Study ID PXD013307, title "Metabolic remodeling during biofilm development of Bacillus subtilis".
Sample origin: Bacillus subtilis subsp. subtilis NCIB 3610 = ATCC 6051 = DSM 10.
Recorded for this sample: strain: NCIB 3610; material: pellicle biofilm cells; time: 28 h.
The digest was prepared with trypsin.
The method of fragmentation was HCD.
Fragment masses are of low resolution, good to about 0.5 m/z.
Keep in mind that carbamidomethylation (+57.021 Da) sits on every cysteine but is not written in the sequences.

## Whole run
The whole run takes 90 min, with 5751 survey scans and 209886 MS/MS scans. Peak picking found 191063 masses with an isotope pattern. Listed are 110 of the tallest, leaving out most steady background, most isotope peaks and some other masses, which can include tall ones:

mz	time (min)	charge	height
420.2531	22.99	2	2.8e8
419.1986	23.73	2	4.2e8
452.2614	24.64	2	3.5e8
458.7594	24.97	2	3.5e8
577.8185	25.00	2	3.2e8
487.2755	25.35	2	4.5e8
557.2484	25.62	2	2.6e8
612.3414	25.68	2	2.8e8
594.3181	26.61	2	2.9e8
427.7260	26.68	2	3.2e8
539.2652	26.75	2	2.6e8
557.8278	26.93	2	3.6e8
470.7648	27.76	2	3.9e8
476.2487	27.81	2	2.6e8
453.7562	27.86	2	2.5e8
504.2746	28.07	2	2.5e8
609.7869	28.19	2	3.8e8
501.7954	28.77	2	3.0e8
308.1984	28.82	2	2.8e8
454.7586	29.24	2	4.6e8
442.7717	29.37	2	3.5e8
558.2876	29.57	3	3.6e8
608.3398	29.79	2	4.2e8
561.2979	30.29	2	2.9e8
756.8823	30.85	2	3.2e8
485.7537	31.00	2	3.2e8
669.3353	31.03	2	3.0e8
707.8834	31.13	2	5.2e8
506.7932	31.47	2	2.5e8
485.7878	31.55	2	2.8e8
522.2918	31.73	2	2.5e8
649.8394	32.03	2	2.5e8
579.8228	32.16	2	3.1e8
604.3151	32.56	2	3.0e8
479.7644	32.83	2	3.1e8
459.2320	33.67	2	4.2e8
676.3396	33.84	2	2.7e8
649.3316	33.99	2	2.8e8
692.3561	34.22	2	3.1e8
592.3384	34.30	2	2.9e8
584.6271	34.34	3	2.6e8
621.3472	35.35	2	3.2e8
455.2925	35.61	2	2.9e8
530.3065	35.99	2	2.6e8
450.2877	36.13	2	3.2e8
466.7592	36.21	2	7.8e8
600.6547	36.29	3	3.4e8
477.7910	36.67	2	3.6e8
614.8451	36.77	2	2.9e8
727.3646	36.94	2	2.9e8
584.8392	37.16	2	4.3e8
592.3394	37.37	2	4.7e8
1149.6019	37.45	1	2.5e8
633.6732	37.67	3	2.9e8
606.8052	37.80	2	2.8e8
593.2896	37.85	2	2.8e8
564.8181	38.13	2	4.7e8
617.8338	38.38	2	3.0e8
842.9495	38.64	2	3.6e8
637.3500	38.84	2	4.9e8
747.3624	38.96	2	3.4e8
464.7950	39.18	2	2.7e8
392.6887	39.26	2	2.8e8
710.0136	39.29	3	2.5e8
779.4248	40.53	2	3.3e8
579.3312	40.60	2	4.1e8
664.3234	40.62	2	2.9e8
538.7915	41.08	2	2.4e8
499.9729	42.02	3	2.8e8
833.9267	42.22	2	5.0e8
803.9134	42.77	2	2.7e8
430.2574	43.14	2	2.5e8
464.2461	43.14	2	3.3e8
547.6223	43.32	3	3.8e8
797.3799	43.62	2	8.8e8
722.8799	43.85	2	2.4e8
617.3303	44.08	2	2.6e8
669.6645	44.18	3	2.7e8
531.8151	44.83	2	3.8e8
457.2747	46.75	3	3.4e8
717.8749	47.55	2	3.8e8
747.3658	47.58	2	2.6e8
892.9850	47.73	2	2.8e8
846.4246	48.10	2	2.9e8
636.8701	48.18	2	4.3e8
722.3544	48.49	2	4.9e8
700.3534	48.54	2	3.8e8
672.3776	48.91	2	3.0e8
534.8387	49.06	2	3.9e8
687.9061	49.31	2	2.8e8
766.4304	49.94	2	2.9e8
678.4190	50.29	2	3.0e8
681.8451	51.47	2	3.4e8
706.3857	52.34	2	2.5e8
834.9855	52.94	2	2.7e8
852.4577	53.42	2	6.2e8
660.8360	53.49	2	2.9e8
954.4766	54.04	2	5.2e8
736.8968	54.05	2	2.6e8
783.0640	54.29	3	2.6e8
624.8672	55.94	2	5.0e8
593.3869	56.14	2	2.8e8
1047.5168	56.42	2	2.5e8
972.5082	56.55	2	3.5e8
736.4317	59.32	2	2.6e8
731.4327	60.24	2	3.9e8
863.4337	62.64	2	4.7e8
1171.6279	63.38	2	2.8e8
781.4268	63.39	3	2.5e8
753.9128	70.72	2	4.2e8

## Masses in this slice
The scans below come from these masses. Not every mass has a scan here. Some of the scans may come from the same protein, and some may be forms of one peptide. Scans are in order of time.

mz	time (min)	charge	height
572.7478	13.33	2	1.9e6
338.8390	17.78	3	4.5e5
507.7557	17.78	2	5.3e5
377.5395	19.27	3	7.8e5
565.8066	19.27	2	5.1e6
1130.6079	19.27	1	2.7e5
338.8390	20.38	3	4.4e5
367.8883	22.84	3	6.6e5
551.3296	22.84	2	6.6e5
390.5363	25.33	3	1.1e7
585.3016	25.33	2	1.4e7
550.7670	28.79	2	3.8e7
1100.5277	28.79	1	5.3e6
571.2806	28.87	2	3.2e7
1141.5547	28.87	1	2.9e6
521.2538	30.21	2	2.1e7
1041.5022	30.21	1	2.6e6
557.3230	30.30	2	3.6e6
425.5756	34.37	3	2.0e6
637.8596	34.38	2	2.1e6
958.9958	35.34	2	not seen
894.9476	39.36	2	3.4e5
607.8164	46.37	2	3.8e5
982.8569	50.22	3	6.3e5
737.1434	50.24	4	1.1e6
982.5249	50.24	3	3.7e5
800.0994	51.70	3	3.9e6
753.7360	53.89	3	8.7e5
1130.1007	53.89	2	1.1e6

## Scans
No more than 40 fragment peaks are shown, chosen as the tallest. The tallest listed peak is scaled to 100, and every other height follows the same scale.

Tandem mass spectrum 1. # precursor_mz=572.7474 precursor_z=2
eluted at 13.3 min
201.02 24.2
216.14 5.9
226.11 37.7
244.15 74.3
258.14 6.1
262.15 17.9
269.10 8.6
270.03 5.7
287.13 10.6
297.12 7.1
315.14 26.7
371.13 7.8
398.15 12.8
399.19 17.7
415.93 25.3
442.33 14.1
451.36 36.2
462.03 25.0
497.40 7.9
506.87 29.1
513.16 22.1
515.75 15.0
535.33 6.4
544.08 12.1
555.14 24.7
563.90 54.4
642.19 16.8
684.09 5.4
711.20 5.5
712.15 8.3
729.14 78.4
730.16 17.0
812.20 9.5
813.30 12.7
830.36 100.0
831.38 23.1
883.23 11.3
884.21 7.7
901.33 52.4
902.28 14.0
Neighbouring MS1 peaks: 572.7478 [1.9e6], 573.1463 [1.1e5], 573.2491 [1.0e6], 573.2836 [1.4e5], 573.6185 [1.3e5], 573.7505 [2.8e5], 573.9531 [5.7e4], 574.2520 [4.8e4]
Ranked matches:
1. GGEATSENHDK (confidence 99%)
Ions assigned: 216.14 is a3, 226.11 is b3-H2O, 244.15 is b3, 262.15 is y2, 287.13 is a4, 297.12 is b4-H2O, 315.14 is b4, 398.15 is b5-H2O, 399.19 is y3, 415.93 is y7(2+), 442.33 is b9(2+) or y8-H2O(2+), 451.36 is y8(2+), 506.87 is y9-H2O(2+), 513.16 is y4, 515.75 is y9(2+), 535.33 is y10-H2O(2+), 563.90 is prec-H2O(2+), 642.19 is y5, 711.20 is y6-H2O, 729.14 is y6, 730.16 is y6 iso1, 813.30 is y7-NH3, 830.36 is y7, 831.38 is y7 iso1, 883.23 is b9, 884.21 is b9 iso1, 901.33 is y8, 902.28 is y8 iso1

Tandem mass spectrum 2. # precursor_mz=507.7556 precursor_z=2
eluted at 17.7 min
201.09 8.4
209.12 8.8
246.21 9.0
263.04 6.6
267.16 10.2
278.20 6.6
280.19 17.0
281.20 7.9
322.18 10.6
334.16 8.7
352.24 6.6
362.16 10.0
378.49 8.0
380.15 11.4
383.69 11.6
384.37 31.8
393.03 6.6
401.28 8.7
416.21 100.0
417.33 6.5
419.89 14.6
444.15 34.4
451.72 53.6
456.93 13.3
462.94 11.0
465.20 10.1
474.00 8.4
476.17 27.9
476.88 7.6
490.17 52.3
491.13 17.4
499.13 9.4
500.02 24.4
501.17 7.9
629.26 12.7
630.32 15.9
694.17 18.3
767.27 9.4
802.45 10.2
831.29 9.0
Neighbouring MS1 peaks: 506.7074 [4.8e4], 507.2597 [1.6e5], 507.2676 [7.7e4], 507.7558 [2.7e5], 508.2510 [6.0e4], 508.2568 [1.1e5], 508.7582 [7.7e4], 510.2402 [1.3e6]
Ranked matches:
1. IAHEM[+15.9949]IER (confidence 90%)
Ions assigned: 322.18 is b3

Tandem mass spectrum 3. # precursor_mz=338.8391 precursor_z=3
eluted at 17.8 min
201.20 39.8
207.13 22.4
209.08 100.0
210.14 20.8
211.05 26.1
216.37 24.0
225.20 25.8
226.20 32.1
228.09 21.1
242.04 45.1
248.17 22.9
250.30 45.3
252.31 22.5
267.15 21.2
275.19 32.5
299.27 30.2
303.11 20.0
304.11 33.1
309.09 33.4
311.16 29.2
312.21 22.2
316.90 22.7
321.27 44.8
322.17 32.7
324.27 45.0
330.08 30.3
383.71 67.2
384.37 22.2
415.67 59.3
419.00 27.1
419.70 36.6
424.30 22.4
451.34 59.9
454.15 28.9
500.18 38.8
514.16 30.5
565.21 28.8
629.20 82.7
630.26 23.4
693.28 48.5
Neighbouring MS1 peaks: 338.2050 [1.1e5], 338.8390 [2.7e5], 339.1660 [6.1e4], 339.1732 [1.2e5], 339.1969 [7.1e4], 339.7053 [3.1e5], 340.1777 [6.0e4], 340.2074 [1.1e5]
Ranked matches:
1. IAHEM[+15.9949]IER (confidence 99%)
Ions assigned: 226.20 is b4(2+), 304.11 is y2, 415.67 is y6(2+), 451.34 is y7(2+) or b4, 693.28 is y5

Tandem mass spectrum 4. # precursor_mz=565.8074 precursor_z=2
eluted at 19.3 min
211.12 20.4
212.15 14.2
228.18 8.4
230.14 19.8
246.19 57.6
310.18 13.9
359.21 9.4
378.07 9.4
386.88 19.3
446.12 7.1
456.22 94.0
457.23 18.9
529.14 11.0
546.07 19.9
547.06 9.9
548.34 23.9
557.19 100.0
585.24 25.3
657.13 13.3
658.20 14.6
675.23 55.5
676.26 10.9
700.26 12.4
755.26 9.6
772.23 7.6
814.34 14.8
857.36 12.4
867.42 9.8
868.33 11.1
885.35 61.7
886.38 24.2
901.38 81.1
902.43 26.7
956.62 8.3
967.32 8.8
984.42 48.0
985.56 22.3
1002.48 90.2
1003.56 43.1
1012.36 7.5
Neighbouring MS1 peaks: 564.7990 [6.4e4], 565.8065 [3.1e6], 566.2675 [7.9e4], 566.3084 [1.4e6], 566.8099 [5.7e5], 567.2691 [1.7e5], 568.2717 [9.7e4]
Ranked matches:
1. KTSNDEPLVK (confidence 99%)
Ions assigned: 228.18 is y2-H2O, 230.14 is b2, 246.19 is y2, 359.21 is y3, 456.22 is y4, 457.23 is y4 iso1, 529.14 is b5-NH3, 546.07 is b5, 557.19 is prec-H2O(2+), 585.24 is y5, 657.13 is b6-H2O, 658.20 is b6-NH3, 675.23 is b6, 676.26 is b6 iso1, 700.26 is y6, 755.26 is b7-NH3, 772.23 is b7, 814.34 is y7, 857.36 is a8, 867.42 is b8-H2O, 868.33 is b8-NH3, 885.35 is b8, 886.38 is b8 iso1, 901.38 is y8, 902.43 is y8 iso1, 967.32 is b9-NH3, 984.42 is b9, 985.56 is b9 iso1, 1002.48 is y9, 1003.56 is y9 iso1

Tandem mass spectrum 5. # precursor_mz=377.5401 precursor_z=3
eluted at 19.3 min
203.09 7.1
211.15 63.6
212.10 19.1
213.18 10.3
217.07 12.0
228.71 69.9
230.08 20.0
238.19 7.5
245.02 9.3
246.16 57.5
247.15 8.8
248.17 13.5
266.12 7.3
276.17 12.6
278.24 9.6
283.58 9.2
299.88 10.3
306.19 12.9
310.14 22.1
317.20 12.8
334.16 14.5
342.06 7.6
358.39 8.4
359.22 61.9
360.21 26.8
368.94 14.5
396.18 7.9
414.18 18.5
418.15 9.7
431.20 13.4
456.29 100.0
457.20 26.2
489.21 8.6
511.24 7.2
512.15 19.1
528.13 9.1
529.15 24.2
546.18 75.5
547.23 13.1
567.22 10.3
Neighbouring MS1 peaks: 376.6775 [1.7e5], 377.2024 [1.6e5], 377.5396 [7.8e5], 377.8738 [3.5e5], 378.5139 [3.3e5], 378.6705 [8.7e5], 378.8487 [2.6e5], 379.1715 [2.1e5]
The same neutral mass as scan 4, at another charge and at about the same time. Shared peaks include that scan's b2, b5, y2, y3 and y4.
Ranked matches:
1. KTSNDEPLVK (confidence 99%)
Ions assigned: 228.71 is y4(2+), 230.08 is b2, 246.16 is y2, 317.20 is b3, 359.22 is y3, 414.18 is b4-NH3, 431.20 is b4, 456.29 is y4, 457.20 is y4 iso1, 546.18 is b5, 547.23 is b5 iso1

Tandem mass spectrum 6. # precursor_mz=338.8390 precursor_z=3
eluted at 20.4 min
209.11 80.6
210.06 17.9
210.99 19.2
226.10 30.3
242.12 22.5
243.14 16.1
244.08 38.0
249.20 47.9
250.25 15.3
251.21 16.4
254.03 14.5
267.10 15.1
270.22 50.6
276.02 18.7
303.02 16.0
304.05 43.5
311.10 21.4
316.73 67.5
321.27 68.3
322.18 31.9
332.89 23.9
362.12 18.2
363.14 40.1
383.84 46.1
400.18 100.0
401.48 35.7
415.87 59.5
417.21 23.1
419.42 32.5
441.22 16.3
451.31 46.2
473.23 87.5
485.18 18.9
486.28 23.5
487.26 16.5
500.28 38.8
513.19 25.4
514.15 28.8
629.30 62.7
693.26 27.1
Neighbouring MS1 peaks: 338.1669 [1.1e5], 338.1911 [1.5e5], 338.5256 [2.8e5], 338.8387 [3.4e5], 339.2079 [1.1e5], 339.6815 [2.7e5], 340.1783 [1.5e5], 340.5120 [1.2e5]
Same precursor as scan 3, but 3 min later. Shared peaks include that scan's b4(2+), y2, y5 and y6(2+).
Ranked matches:
1. IAHEM[+15.9949]IER (confidence 99%)
Ions assigned: 209.11 is y3(2+), 226.10 is b4(2+), 304.05 is y2, 332.89 is prec-H2O(3+), 415.87 is y6(2+), 417.21 is y3, 451.31 is y7(2+), 693.26 is y5

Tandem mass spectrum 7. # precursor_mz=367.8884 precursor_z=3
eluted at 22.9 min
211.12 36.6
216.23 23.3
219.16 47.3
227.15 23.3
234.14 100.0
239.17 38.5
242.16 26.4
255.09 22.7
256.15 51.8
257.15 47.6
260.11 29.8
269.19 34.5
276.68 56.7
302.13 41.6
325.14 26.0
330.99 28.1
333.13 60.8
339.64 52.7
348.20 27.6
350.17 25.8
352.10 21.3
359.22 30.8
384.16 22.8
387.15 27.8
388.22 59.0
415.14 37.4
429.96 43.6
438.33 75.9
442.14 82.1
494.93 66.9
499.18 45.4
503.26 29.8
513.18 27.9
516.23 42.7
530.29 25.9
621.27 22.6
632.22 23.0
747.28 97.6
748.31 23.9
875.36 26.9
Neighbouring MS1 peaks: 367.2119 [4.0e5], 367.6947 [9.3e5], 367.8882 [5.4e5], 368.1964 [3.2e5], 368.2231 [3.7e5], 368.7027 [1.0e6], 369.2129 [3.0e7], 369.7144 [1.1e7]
Ranked matches:
1. IIKDEGLVSK (confidence 99%)
Ions assigned: 227.15 is b2, 234.14 is y2, 333.13 is y3, 438.33 is y8(2+), 494.93 is y9(2+), 503.26 is y5, 632.22 is y6, 747.28 is y7, 748.31 is y7 iso1, 875.36 is y8

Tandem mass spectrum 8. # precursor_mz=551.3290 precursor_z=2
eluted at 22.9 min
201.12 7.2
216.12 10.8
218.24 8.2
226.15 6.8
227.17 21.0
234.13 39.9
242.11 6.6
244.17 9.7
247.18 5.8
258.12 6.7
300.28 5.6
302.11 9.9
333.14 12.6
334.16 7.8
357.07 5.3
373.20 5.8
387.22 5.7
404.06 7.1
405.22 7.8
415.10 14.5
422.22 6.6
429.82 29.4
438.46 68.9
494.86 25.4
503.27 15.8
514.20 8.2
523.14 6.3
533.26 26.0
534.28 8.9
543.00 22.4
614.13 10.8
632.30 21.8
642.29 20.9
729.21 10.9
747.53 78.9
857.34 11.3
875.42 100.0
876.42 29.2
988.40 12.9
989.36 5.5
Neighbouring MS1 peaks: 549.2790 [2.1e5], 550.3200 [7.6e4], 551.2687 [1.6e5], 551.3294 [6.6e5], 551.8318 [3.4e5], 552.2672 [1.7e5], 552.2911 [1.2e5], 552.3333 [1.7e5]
The same neutral mass as scan 7, in a different charge state and at about the same time. The peaks in common include that scan's y2, y3, y5, y6, y7, y8, y8(2+) and y9(2+).
Ranked matches:
1. IIKDEGLVSK (confidence 99%)
Ions assigned: 216.12 is y2-H2O, 227.17 is b2, 234.13 is y2, 300.28 is b5(2+), 333.14 is y3, 438.46 is y8(2+), 494.86 is y9(2+), 503.27 is y5, 632.30 is y6, 747.53 is y7, 857.34 is y8-H2O, 875.42 is y8, 876.42 is y8 iso1, 988.40 is y9, 989.36 is y9 iso1

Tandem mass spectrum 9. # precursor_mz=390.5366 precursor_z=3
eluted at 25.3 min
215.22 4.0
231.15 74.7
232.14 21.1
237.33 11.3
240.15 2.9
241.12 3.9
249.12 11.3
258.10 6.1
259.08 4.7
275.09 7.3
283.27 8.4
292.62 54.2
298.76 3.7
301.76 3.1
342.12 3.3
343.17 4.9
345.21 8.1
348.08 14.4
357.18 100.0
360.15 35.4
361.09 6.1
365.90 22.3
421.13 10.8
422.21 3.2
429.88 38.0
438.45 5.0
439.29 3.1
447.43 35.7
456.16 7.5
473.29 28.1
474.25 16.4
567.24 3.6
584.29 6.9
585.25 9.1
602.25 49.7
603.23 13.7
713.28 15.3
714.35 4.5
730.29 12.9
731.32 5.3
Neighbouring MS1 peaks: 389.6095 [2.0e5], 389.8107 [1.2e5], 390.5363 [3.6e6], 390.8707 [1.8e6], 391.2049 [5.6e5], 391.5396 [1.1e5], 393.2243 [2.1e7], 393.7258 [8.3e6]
Ranked matches:
1. EFYQEIGRK (confidence 99%)
Ions assigned: 237.33 is y4(2+), 249.12 is a2, 301.76 is y5(2+), 343.17 is y3-NH3, 360.15 is y3, 361.09 is y3 iso1, 365.90 is y6(2+), 447.43 is y7(2+), 473.29 is y4, 584.29 is y5-H2O, 585.25 is y5-NH3, 602.25 is y5, 603.23 is y5 iso1, 713.28 is y6-NH3, 714.35 is y6-NH3 iso1, 730.29 is y6, 731.32 is y6 iso1

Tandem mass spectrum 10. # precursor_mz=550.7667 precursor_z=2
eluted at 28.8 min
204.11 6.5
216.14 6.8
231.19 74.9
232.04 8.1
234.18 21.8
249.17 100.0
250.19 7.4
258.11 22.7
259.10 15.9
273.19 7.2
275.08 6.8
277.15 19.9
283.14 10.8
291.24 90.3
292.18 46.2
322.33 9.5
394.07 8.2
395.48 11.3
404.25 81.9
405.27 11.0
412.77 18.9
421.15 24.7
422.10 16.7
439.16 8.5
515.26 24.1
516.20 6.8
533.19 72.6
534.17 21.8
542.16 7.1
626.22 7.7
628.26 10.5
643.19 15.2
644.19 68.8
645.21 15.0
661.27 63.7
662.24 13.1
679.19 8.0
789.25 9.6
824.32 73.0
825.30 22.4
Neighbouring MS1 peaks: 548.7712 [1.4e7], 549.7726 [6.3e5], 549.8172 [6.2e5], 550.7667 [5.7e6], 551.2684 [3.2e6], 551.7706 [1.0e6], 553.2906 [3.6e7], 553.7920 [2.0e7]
Ranked matches:
1. EFYQEIGSK (confidence 99%)
Ions assigned: 216.14 is y2-H2O, 234.18 is y2, 249.17 is a2, 273.19 is y3-H2O, 277.15 is b2, 291.24 is y3, 404.25 is y4, 405.27 is y4 iso1, 412.77 is y7(2+), 515.26 is y5-H2O, 533.19 is y5, 534.17 is y5 iso1, 661.27 is y6, 662.24 is y6 iso1, 679.19 is b5-H2O, 824.32 is y7, 825.30 is y7 iso1

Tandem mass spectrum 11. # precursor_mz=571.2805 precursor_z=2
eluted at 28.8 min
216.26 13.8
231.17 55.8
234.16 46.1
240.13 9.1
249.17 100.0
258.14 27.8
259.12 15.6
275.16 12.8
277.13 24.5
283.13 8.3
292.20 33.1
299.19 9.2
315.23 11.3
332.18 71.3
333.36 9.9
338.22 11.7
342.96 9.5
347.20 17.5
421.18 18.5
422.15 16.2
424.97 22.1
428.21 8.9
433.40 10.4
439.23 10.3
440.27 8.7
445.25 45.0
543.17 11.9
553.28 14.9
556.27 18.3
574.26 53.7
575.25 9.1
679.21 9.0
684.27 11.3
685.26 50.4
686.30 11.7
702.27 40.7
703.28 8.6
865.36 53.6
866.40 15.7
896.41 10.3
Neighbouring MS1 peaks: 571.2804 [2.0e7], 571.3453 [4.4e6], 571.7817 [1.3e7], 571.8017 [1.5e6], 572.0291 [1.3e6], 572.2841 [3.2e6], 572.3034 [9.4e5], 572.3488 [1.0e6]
Ranked matches:
1. EFYQEIGQK (confidence 99%)
Ions assigned: 249.17 is a2, 258.14 is y2-NH3, 275.16 is y2, 277.13 is b2, 332.18 is y3, 428.21 is y4-NH3, 433.40 is y7(2+), 445.25 is y4, 556.27 is y5-H2O, 574.26 is y5, 575.25 is y5 iso1, 679.21 is b5-H2O, 702.27 is y6, 703.28 is y6 iso1, 865.36 is y7, 866.40 is y7 iso1

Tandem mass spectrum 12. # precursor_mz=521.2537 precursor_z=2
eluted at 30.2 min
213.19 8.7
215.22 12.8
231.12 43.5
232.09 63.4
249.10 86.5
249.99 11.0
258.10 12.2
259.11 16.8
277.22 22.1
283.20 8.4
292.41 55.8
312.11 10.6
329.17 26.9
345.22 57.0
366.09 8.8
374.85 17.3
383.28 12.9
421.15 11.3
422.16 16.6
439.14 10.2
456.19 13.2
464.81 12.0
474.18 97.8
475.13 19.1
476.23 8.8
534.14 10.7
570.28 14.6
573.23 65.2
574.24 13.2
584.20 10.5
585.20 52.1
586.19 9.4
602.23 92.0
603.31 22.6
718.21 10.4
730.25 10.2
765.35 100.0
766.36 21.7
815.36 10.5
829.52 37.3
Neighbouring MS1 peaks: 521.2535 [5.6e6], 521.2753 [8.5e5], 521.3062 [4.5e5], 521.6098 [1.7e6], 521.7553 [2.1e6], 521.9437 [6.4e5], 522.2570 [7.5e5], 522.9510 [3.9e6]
Relative to scan 9, the neutral mass is about 128.10 Da lighter. Shifted by that mass, divided by the ion's charge: scan 9's y3 to 232.09 (y2 here), y4 to 345.22 (y3 here), y5 to 474.18 (y4 here), y6 to 602.23 (y5 here), y7(2+) to 383.28 (y6(2+) here).
Ranked matches:
1. EFYQEIGR (confidence 90%)
Ions assigned: 232.09 is y2, 249.10 is a2, 259.11 is b2-H2O, 277.22 is b2, 345.22 is y3, 383.28 is y6(2+), 422.16 is b3-H2O, 456.19 is y4-H2O, 474.18 is y4, 475.13 is y4 iso1, 602.23 is y5, 603.31 is y5 iso1, 765.35 is y6, 766.36 is y6 iso1

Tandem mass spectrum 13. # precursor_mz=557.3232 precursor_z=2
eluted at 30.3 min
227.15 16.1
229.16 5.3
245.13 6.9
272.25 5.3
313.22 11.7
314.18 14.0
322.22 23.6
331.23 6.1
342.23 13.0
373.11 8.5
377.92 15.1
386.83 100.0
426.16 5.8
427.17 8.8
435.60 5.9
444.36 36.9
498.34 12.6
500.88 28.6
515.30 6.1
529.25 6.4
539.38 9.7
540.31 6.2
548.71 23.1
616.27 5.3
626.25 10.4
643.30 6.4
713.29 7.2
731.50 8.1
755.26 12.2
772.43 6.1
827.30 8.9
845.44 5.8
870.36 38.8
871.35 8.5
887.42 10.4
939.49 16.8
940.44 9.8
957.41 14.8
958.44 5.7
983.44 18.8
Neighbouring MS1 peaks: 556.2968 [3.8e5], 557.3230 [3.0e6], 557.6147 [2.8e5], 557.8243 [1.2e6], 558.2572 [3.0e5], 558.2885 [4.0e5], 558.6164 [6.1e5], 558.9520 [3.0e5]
Ranked matches:
1. ILDEQAIRR (confidence 99%)
Ions assigned: 227.15 is b2, 313.22 is y2-H2O, 314.18 is a3 or y2-NH3, 322.22 is y5(2+), 331.23 is y2, 342.23 is b3, 377.92 is y6-H2O(2+), 386.83 is y6(2+), 427.17 is y3-NH3, 444.36 is y3 or y7(2+), 498.34 is y4-NH3, 500.88 is y8(2+), 515.30 is y4, 643.30 is y5, 772.43 is y6, 870.36 is y7-NH3, 871.35 is y7-NH3 iso1, 887.42 is y7, 939.49 is b8, 940.44 is b8 iso1, 983.44 is y8-NH3

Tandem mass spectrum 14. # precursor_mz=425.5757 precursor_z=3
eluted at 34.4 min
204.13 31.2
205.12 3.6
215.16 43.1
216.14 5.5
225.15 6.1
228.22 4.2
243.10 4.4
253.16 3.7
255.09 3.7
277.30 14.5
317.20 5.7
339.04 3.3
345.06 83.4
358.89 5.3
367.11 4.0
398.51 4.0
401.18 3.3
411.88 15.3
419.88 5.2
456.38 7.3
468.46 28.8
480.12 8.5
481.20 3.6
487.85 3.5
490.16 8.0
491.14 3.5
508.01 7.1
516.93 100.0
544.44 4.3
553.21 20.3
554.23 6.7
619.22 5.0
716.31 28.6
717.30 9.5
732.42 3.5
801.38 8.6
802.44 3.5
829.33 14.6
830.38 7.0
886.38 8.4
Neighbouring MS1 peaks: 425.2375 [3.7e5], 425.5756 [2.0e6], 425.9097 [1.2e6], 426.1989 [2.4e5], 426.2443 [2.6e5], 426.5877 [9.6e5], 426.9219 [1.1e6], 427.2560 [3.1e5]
Ranked matches:
1. ELPIRADYIGK (confidence 99%)
Ions assigned: 204.13 is y2, 215.16 is a2, 225.15 is b2-H2O, 243.10 is b2, 317.20 is y3, 345.06 is y9(3+), 411.88 is y7(2+), 468.46 is y8(2+), 480.12 is y4 or b8(2+), 516.93 is y9(2+)

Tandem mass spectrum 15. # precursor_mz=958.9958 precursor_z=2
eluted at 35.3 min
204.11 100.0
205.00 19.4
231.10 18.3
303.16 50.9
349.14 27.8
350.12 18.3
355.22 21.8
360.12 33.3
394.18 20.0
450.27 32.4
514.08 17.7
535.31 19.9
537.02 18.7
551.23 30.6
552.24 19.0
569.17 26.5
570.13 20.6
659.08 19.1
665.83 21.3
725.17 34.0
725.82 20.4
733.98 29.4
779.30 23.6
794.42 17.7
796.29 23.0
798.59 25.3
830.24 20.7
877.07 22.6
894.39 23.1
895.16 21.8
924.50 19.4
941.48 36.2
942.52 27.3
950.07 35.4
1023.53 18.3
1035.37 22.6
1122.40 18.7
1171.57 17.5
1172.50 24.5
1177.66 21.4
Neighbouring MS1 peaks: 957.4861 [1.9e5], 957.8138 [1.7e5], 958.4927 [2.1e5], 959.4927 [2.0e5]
Ranked matches:
1. KETDLAHVDQVETFVGK as its M+1 isotope (confidence 80%)
2. KETDLAHVDQ[+0.9840]VETFVGK (confidence 20%)
The extra dalton could be deamidation or an isotope peak.
Ions assigned for the first candidate: 204.11 is y2, 303.16 is y3, 450.27 is y4, 551.23 is y5, 569.17 is b5-H2O or b10(2+), 665.83 is y12(2+), 733.98 is b13(2+), 779.30 is y7 or y14(2+), 894.39 is b8

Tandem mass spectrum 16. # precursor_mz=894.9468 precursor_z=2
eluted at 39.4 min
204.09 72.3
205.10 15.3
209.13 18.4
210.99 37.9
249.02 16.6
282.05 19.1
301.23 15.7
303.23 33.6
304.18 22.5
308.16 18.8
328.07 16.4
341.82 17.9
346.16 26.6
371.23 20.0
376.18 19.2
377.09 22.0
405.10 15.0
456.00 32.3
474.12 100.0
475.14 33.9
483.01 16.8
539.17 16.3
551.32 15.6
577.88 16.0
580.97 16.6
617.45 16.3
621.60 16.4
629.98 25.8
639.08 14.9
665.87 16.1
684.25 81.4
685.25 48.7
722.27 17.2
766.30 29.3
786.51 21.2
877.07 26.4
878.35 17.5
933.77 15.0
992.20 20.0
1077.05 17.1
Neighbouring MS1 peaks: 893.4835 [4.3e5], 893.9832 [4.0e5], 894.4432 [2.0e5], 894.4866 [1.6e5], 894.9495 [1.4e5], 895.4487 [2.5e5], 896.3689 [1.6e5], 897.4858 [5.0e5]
Ranked matches:
1. ETDLAHVDQVETFVGK as its M+1 isotope (confidence 75%)
Ions assigned: 204.09 is y2, 303.23 is y3, 328.07 is b3-H2O, 346.16 is b3, 551.32 is y5, 629.98 is y11(2+), 766.30 is b7

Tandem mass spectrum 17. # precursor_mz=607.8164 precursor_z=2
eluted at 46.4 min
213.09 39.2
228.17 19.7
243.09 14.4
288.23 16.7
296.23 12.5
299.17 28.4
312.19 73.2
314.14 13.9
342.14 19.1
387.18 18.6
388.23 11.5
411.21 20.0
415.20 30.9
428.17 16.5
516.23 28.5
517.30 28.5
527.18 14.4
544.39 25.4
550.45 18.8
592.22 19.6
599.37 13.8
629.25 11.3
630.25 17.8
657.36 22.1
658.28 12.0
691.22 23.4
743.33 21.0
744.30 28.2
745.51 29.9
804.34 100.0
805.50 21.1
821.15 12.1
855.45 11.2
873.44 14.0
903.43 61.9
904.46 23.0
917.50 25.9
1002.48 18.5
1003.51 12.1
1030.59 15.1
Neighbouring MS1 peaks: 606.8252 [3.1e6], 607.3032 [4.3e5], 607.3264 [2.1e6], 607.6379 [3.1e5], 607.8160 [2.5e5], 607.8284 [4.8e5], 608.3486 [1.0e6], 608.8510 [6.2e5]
Ranked matches: unassigned

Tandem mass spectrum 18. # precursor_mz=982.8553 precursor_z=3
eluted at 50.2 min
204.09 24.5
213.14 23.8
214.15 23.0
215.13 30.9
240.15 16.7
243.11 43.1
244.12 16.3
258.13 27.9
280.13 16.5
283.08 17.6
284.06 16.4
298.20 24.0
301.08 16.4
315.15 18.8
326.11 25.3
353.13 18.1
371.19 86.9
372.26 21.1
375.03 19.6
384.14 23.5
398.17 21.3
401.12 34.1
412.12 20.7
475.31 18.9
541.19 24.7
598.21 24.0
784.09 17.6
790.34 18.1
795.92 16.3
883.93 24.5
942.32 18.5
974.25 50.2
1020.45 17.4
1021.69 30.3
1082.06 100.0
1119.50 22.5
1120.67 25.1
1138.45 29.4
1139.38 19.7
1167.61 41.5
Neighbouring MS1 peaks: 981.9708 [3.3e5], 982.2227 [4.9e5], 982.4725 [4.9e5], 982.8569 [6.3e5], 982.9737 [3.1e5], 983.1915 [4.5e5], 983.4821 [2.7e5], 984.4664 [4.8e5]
Ranked matches:
1. IEQIEGNPVTVGEIDITLYRDDLSKK as its M+1 isotope (confidence 90%)
Ions assigned: 215.13 is a2, 243.11 is b2, 258.13 is y2-NH3, 353.13 is b3-H2O or y6(2+), 371.19 is b3, 372.26 is b3 iso1, 475.31 is y4, 790.34 is y13(2+), 883.93 is y15(2+), 1082.06 is y19(2+), 1138.45 is y20(2+), 1167.61 is y21(2+)

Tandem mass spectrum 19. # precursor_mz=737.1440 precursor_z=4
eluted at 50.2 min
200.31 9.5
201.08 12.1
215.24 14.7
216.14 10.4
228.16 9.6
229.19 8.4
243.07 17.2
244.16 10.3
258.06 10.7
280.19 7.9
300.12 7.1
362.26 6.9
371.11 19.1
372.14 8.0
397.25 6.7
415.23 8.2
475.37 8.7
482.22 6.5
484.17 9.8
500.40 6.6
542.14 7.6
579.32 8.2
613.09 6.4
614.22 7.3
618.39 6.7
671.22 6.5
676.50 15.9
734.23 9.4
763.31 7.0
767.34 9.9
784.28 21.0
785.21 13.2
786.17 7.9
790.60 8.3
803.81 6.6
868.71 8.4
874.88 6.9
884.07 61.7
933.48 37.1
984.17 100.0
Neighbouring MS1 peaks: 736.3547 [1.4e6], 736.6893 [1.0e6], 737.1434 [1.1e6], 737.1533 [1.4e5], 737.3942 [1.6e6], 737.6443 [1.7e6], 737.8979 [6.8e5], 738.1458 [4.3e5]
Ranked matches:
1. IEQIEGNPVTVGEIDITLYRDDLSKK (confidence 90%)
Ions assigned: 243.07 is b2, 258.06 is y2-NH3, 362.26 is y3, 371.11 is b3, 475.37 is y4, 484.17 is b4, 676.50 is y11(2+), 767.34 is b7-NH3, 784.28 is b7, 785.21 is b7 iso1, 790.60 is y13(2+), 933.48 is y16(2+)

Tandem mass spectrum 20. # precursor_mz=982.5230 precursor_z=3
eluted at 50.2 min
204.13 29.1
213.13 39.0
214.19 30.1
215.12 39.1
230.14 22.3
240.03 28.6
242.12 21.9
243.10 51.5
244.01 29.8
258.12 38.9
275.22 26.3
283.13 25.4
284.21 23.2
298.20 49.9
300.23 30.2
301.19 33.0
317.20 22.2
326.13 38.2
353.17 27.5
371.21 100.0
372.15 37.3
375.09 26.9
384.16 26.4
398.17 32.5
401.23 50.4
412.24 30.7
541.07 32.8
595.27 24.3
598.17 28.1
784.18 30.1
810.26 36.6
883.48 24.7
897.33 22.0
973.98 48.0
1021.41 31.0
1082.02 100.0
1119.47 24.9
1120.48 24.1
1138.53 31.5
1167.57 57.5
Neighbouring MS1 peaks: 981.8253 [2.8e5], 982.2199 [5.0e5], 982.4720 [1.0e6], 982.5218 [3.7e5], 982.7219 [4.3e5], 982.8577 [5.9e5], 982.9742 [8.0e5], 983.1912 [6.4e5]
Same neutral mass as scan 19, at another charge and at about the same time. Shared peaks include scan 19's b2, b3 and b7.
Ranked matches:
1. IEQIEGNPVTVGEIDITLYRDDLSKK (confidence 90%)
Ions assigned: 215.12 is a2, 243.10 is b2, 275.22 is y2, 353.17 is b3-H2O or y6(2+), 371.21 is b3, 595.27 is b5-H2O, 784.18 is b7, 883.48 is y15(2+), 1082.02 is y19(2+), 1119.47 is y9-H2O, 1138.53 is y20(2+), 1167.57 is y21(2+)

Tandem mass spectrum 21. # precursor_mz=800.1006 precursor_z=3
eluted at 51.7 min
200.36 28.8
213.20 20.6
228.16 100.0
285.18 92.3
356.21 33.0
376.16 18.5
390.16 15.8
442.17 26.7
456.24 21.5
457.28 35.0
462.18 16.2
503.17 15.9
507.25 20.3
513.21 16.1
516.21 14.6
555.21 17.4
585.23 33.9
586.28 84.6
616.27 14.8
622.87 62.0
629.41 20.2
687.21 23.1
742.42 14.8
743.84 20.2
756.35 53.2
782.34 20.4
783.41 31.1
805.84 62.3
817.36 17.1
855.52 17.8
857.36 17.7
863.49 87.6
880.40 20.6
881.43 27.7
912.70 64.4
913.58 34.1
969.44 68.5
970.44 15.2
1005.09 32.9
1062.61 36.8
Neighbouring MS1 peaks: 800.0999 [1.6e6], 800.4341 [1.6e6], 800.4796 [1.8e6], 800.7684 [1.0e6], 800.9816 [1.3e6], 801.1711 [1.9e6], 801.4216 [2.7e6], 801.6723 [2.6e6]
Ranked matches:
1. AGM[+15.9949]DALVDVGRPSSIQLAVLVDR (confidence 90%)
Ions assigned: 457.28 is y8(2+), 462.18 is b5, 687.21 is b14(2+), 743.84 is b15(2+), 756.35 is y14(2+), 805.84 is y15(2+), 912.70 is y17(2+), 969.44 is y18(2+)

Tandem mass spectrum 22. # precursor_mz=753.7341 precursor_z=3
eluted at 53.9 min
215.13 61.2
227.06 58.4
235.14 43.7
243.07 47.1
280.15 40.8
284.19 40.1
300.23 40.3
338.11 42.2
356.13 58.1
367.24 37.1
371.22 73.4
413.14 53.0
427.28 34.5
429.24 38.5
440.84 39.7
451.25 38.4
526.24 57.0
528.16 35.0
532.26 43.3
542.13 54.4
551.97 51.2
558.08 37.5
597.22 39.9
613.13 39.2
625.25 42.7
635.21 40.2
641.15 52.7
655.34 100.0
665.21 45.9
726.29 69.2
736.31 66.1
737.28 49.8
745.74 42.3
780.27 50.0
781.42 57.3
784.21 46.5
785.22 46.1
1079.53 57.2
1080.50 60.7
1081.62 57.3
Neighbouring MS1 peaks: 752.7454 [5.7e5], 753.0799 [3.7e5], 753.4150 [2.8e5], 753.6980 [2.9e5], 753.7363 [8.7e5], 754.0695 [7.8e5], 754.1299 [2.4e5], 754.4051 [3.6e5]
Against scan 19, the neutral mass is about 686.37 Da lighter. Shared peaks include scan 19's b2, b3 and b7.
Ranked matches:
1. IEQIEGNPVTVGEIDITLYR (confidence 99%)
Ions assigned: 215.13 is a2, 243.07 is b2, 338.11 is y2, 371.22 is b3, 451.25 is y3, 551.97 is y4, 613.13 is b5, 665.21 is y5, 780.27 is y6, 784.21 is b7, 1079.53 is y9

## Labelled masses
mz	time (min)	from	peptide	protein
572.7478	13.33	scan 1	GGEATSENHDK	gsiB
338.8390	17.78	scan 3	IAHEM[+15.9949]IER	pyrR
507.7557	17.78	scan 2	IAHEM[+15.9949]IER	pyrR
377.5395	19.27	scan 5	KTSNDEPLVK	pyrR
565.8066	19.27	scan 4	KTSNDEPLVK	pyrR
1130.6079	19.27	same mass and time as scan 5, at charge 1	KTSNDEPLVK	pyrR
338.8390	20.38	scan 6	IAHEM[+15.9949]IER	pyrR
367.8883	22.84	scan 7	IIKDEGLVSK	tseB
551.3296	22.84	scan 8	IIKDEGLVSK	tseB
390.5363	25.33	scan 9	EFYQEIGRK	gsiB
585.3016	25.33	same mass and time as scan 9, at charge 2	EFYQEIGRK	gsiB
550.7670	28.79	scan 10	EFYQEIGSK	gsiB
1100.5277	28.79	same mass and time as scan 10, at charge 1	EFYQEIGSK	gsiB
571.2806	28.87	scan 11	EFYQEIGQK	gsiB
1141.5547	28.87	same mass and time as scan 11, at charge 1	EFYQEIGQK	gsiB
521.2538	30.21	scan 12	EFYQEIGR	gsiB
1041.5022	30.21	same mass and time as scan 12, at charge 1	EFYQEIGR	gsiB
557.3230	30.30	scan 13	ILDEQAIRR	pyrR
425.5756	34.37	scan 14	ELPIRADYIGK	pyrR
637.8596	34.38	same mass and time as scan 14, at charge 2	ELPIRADYIGK	pyrR
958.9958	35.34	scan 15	KETDLAHVDQVETFVGK as its M+1 isotope (uncertain)	tseB
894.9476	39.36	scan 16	ETDLAHVDQVETFVGK as its M+1 isotope (uncertain)	tseB, if the peptide is right
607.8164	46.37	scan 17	unknown	-
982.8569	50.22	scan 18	IEQIEGNPVTVGEIDITLYRDDLSKK as its M+1 isotope	pyrR
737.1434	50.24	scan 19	IEQIEGNPVTVGEIDITLYRDDLSKK	pyrR
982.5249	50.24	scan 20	IEQIEGNPVTVGEIDITLYRDDLSKK	pyrR
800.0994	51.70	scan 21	AGM[+15.9949]DALVDVGRPSSIQLAVLVDR	pyrR
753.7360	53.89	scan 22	IEQIEGNPVTVGEIDITLYR	pyrR
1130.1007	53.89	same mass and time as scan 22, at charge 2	IEQIEGNPVTVGEIDITLYR	pyrR

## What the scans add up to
- Scans 1, 9, 10, 11 and 12: 5 peptides of Glucose starvation-inducible protein B (gsiB, P26907). These scans cover residues 27-35, 76-95 and 107-115 of its 123 residues.
- Scans 2, 3, 4, 5, 6, 13, 14, 18, 19, 20, 21 and 22: 7 peptides of Bifunctional protein PyrR (pyrR, P39765). These scans cover residues 7-15, 20-27, 54-88, 116-138 and 142-152 of its 181 residues.
- Scans 7, 8 and 15: 2 peptides of Probable cell wall elongation regulator TseB (tseB, P54396). These scans cover residues 47-63 and 108-117 of its 161 residues. Scan 16 may belong here too.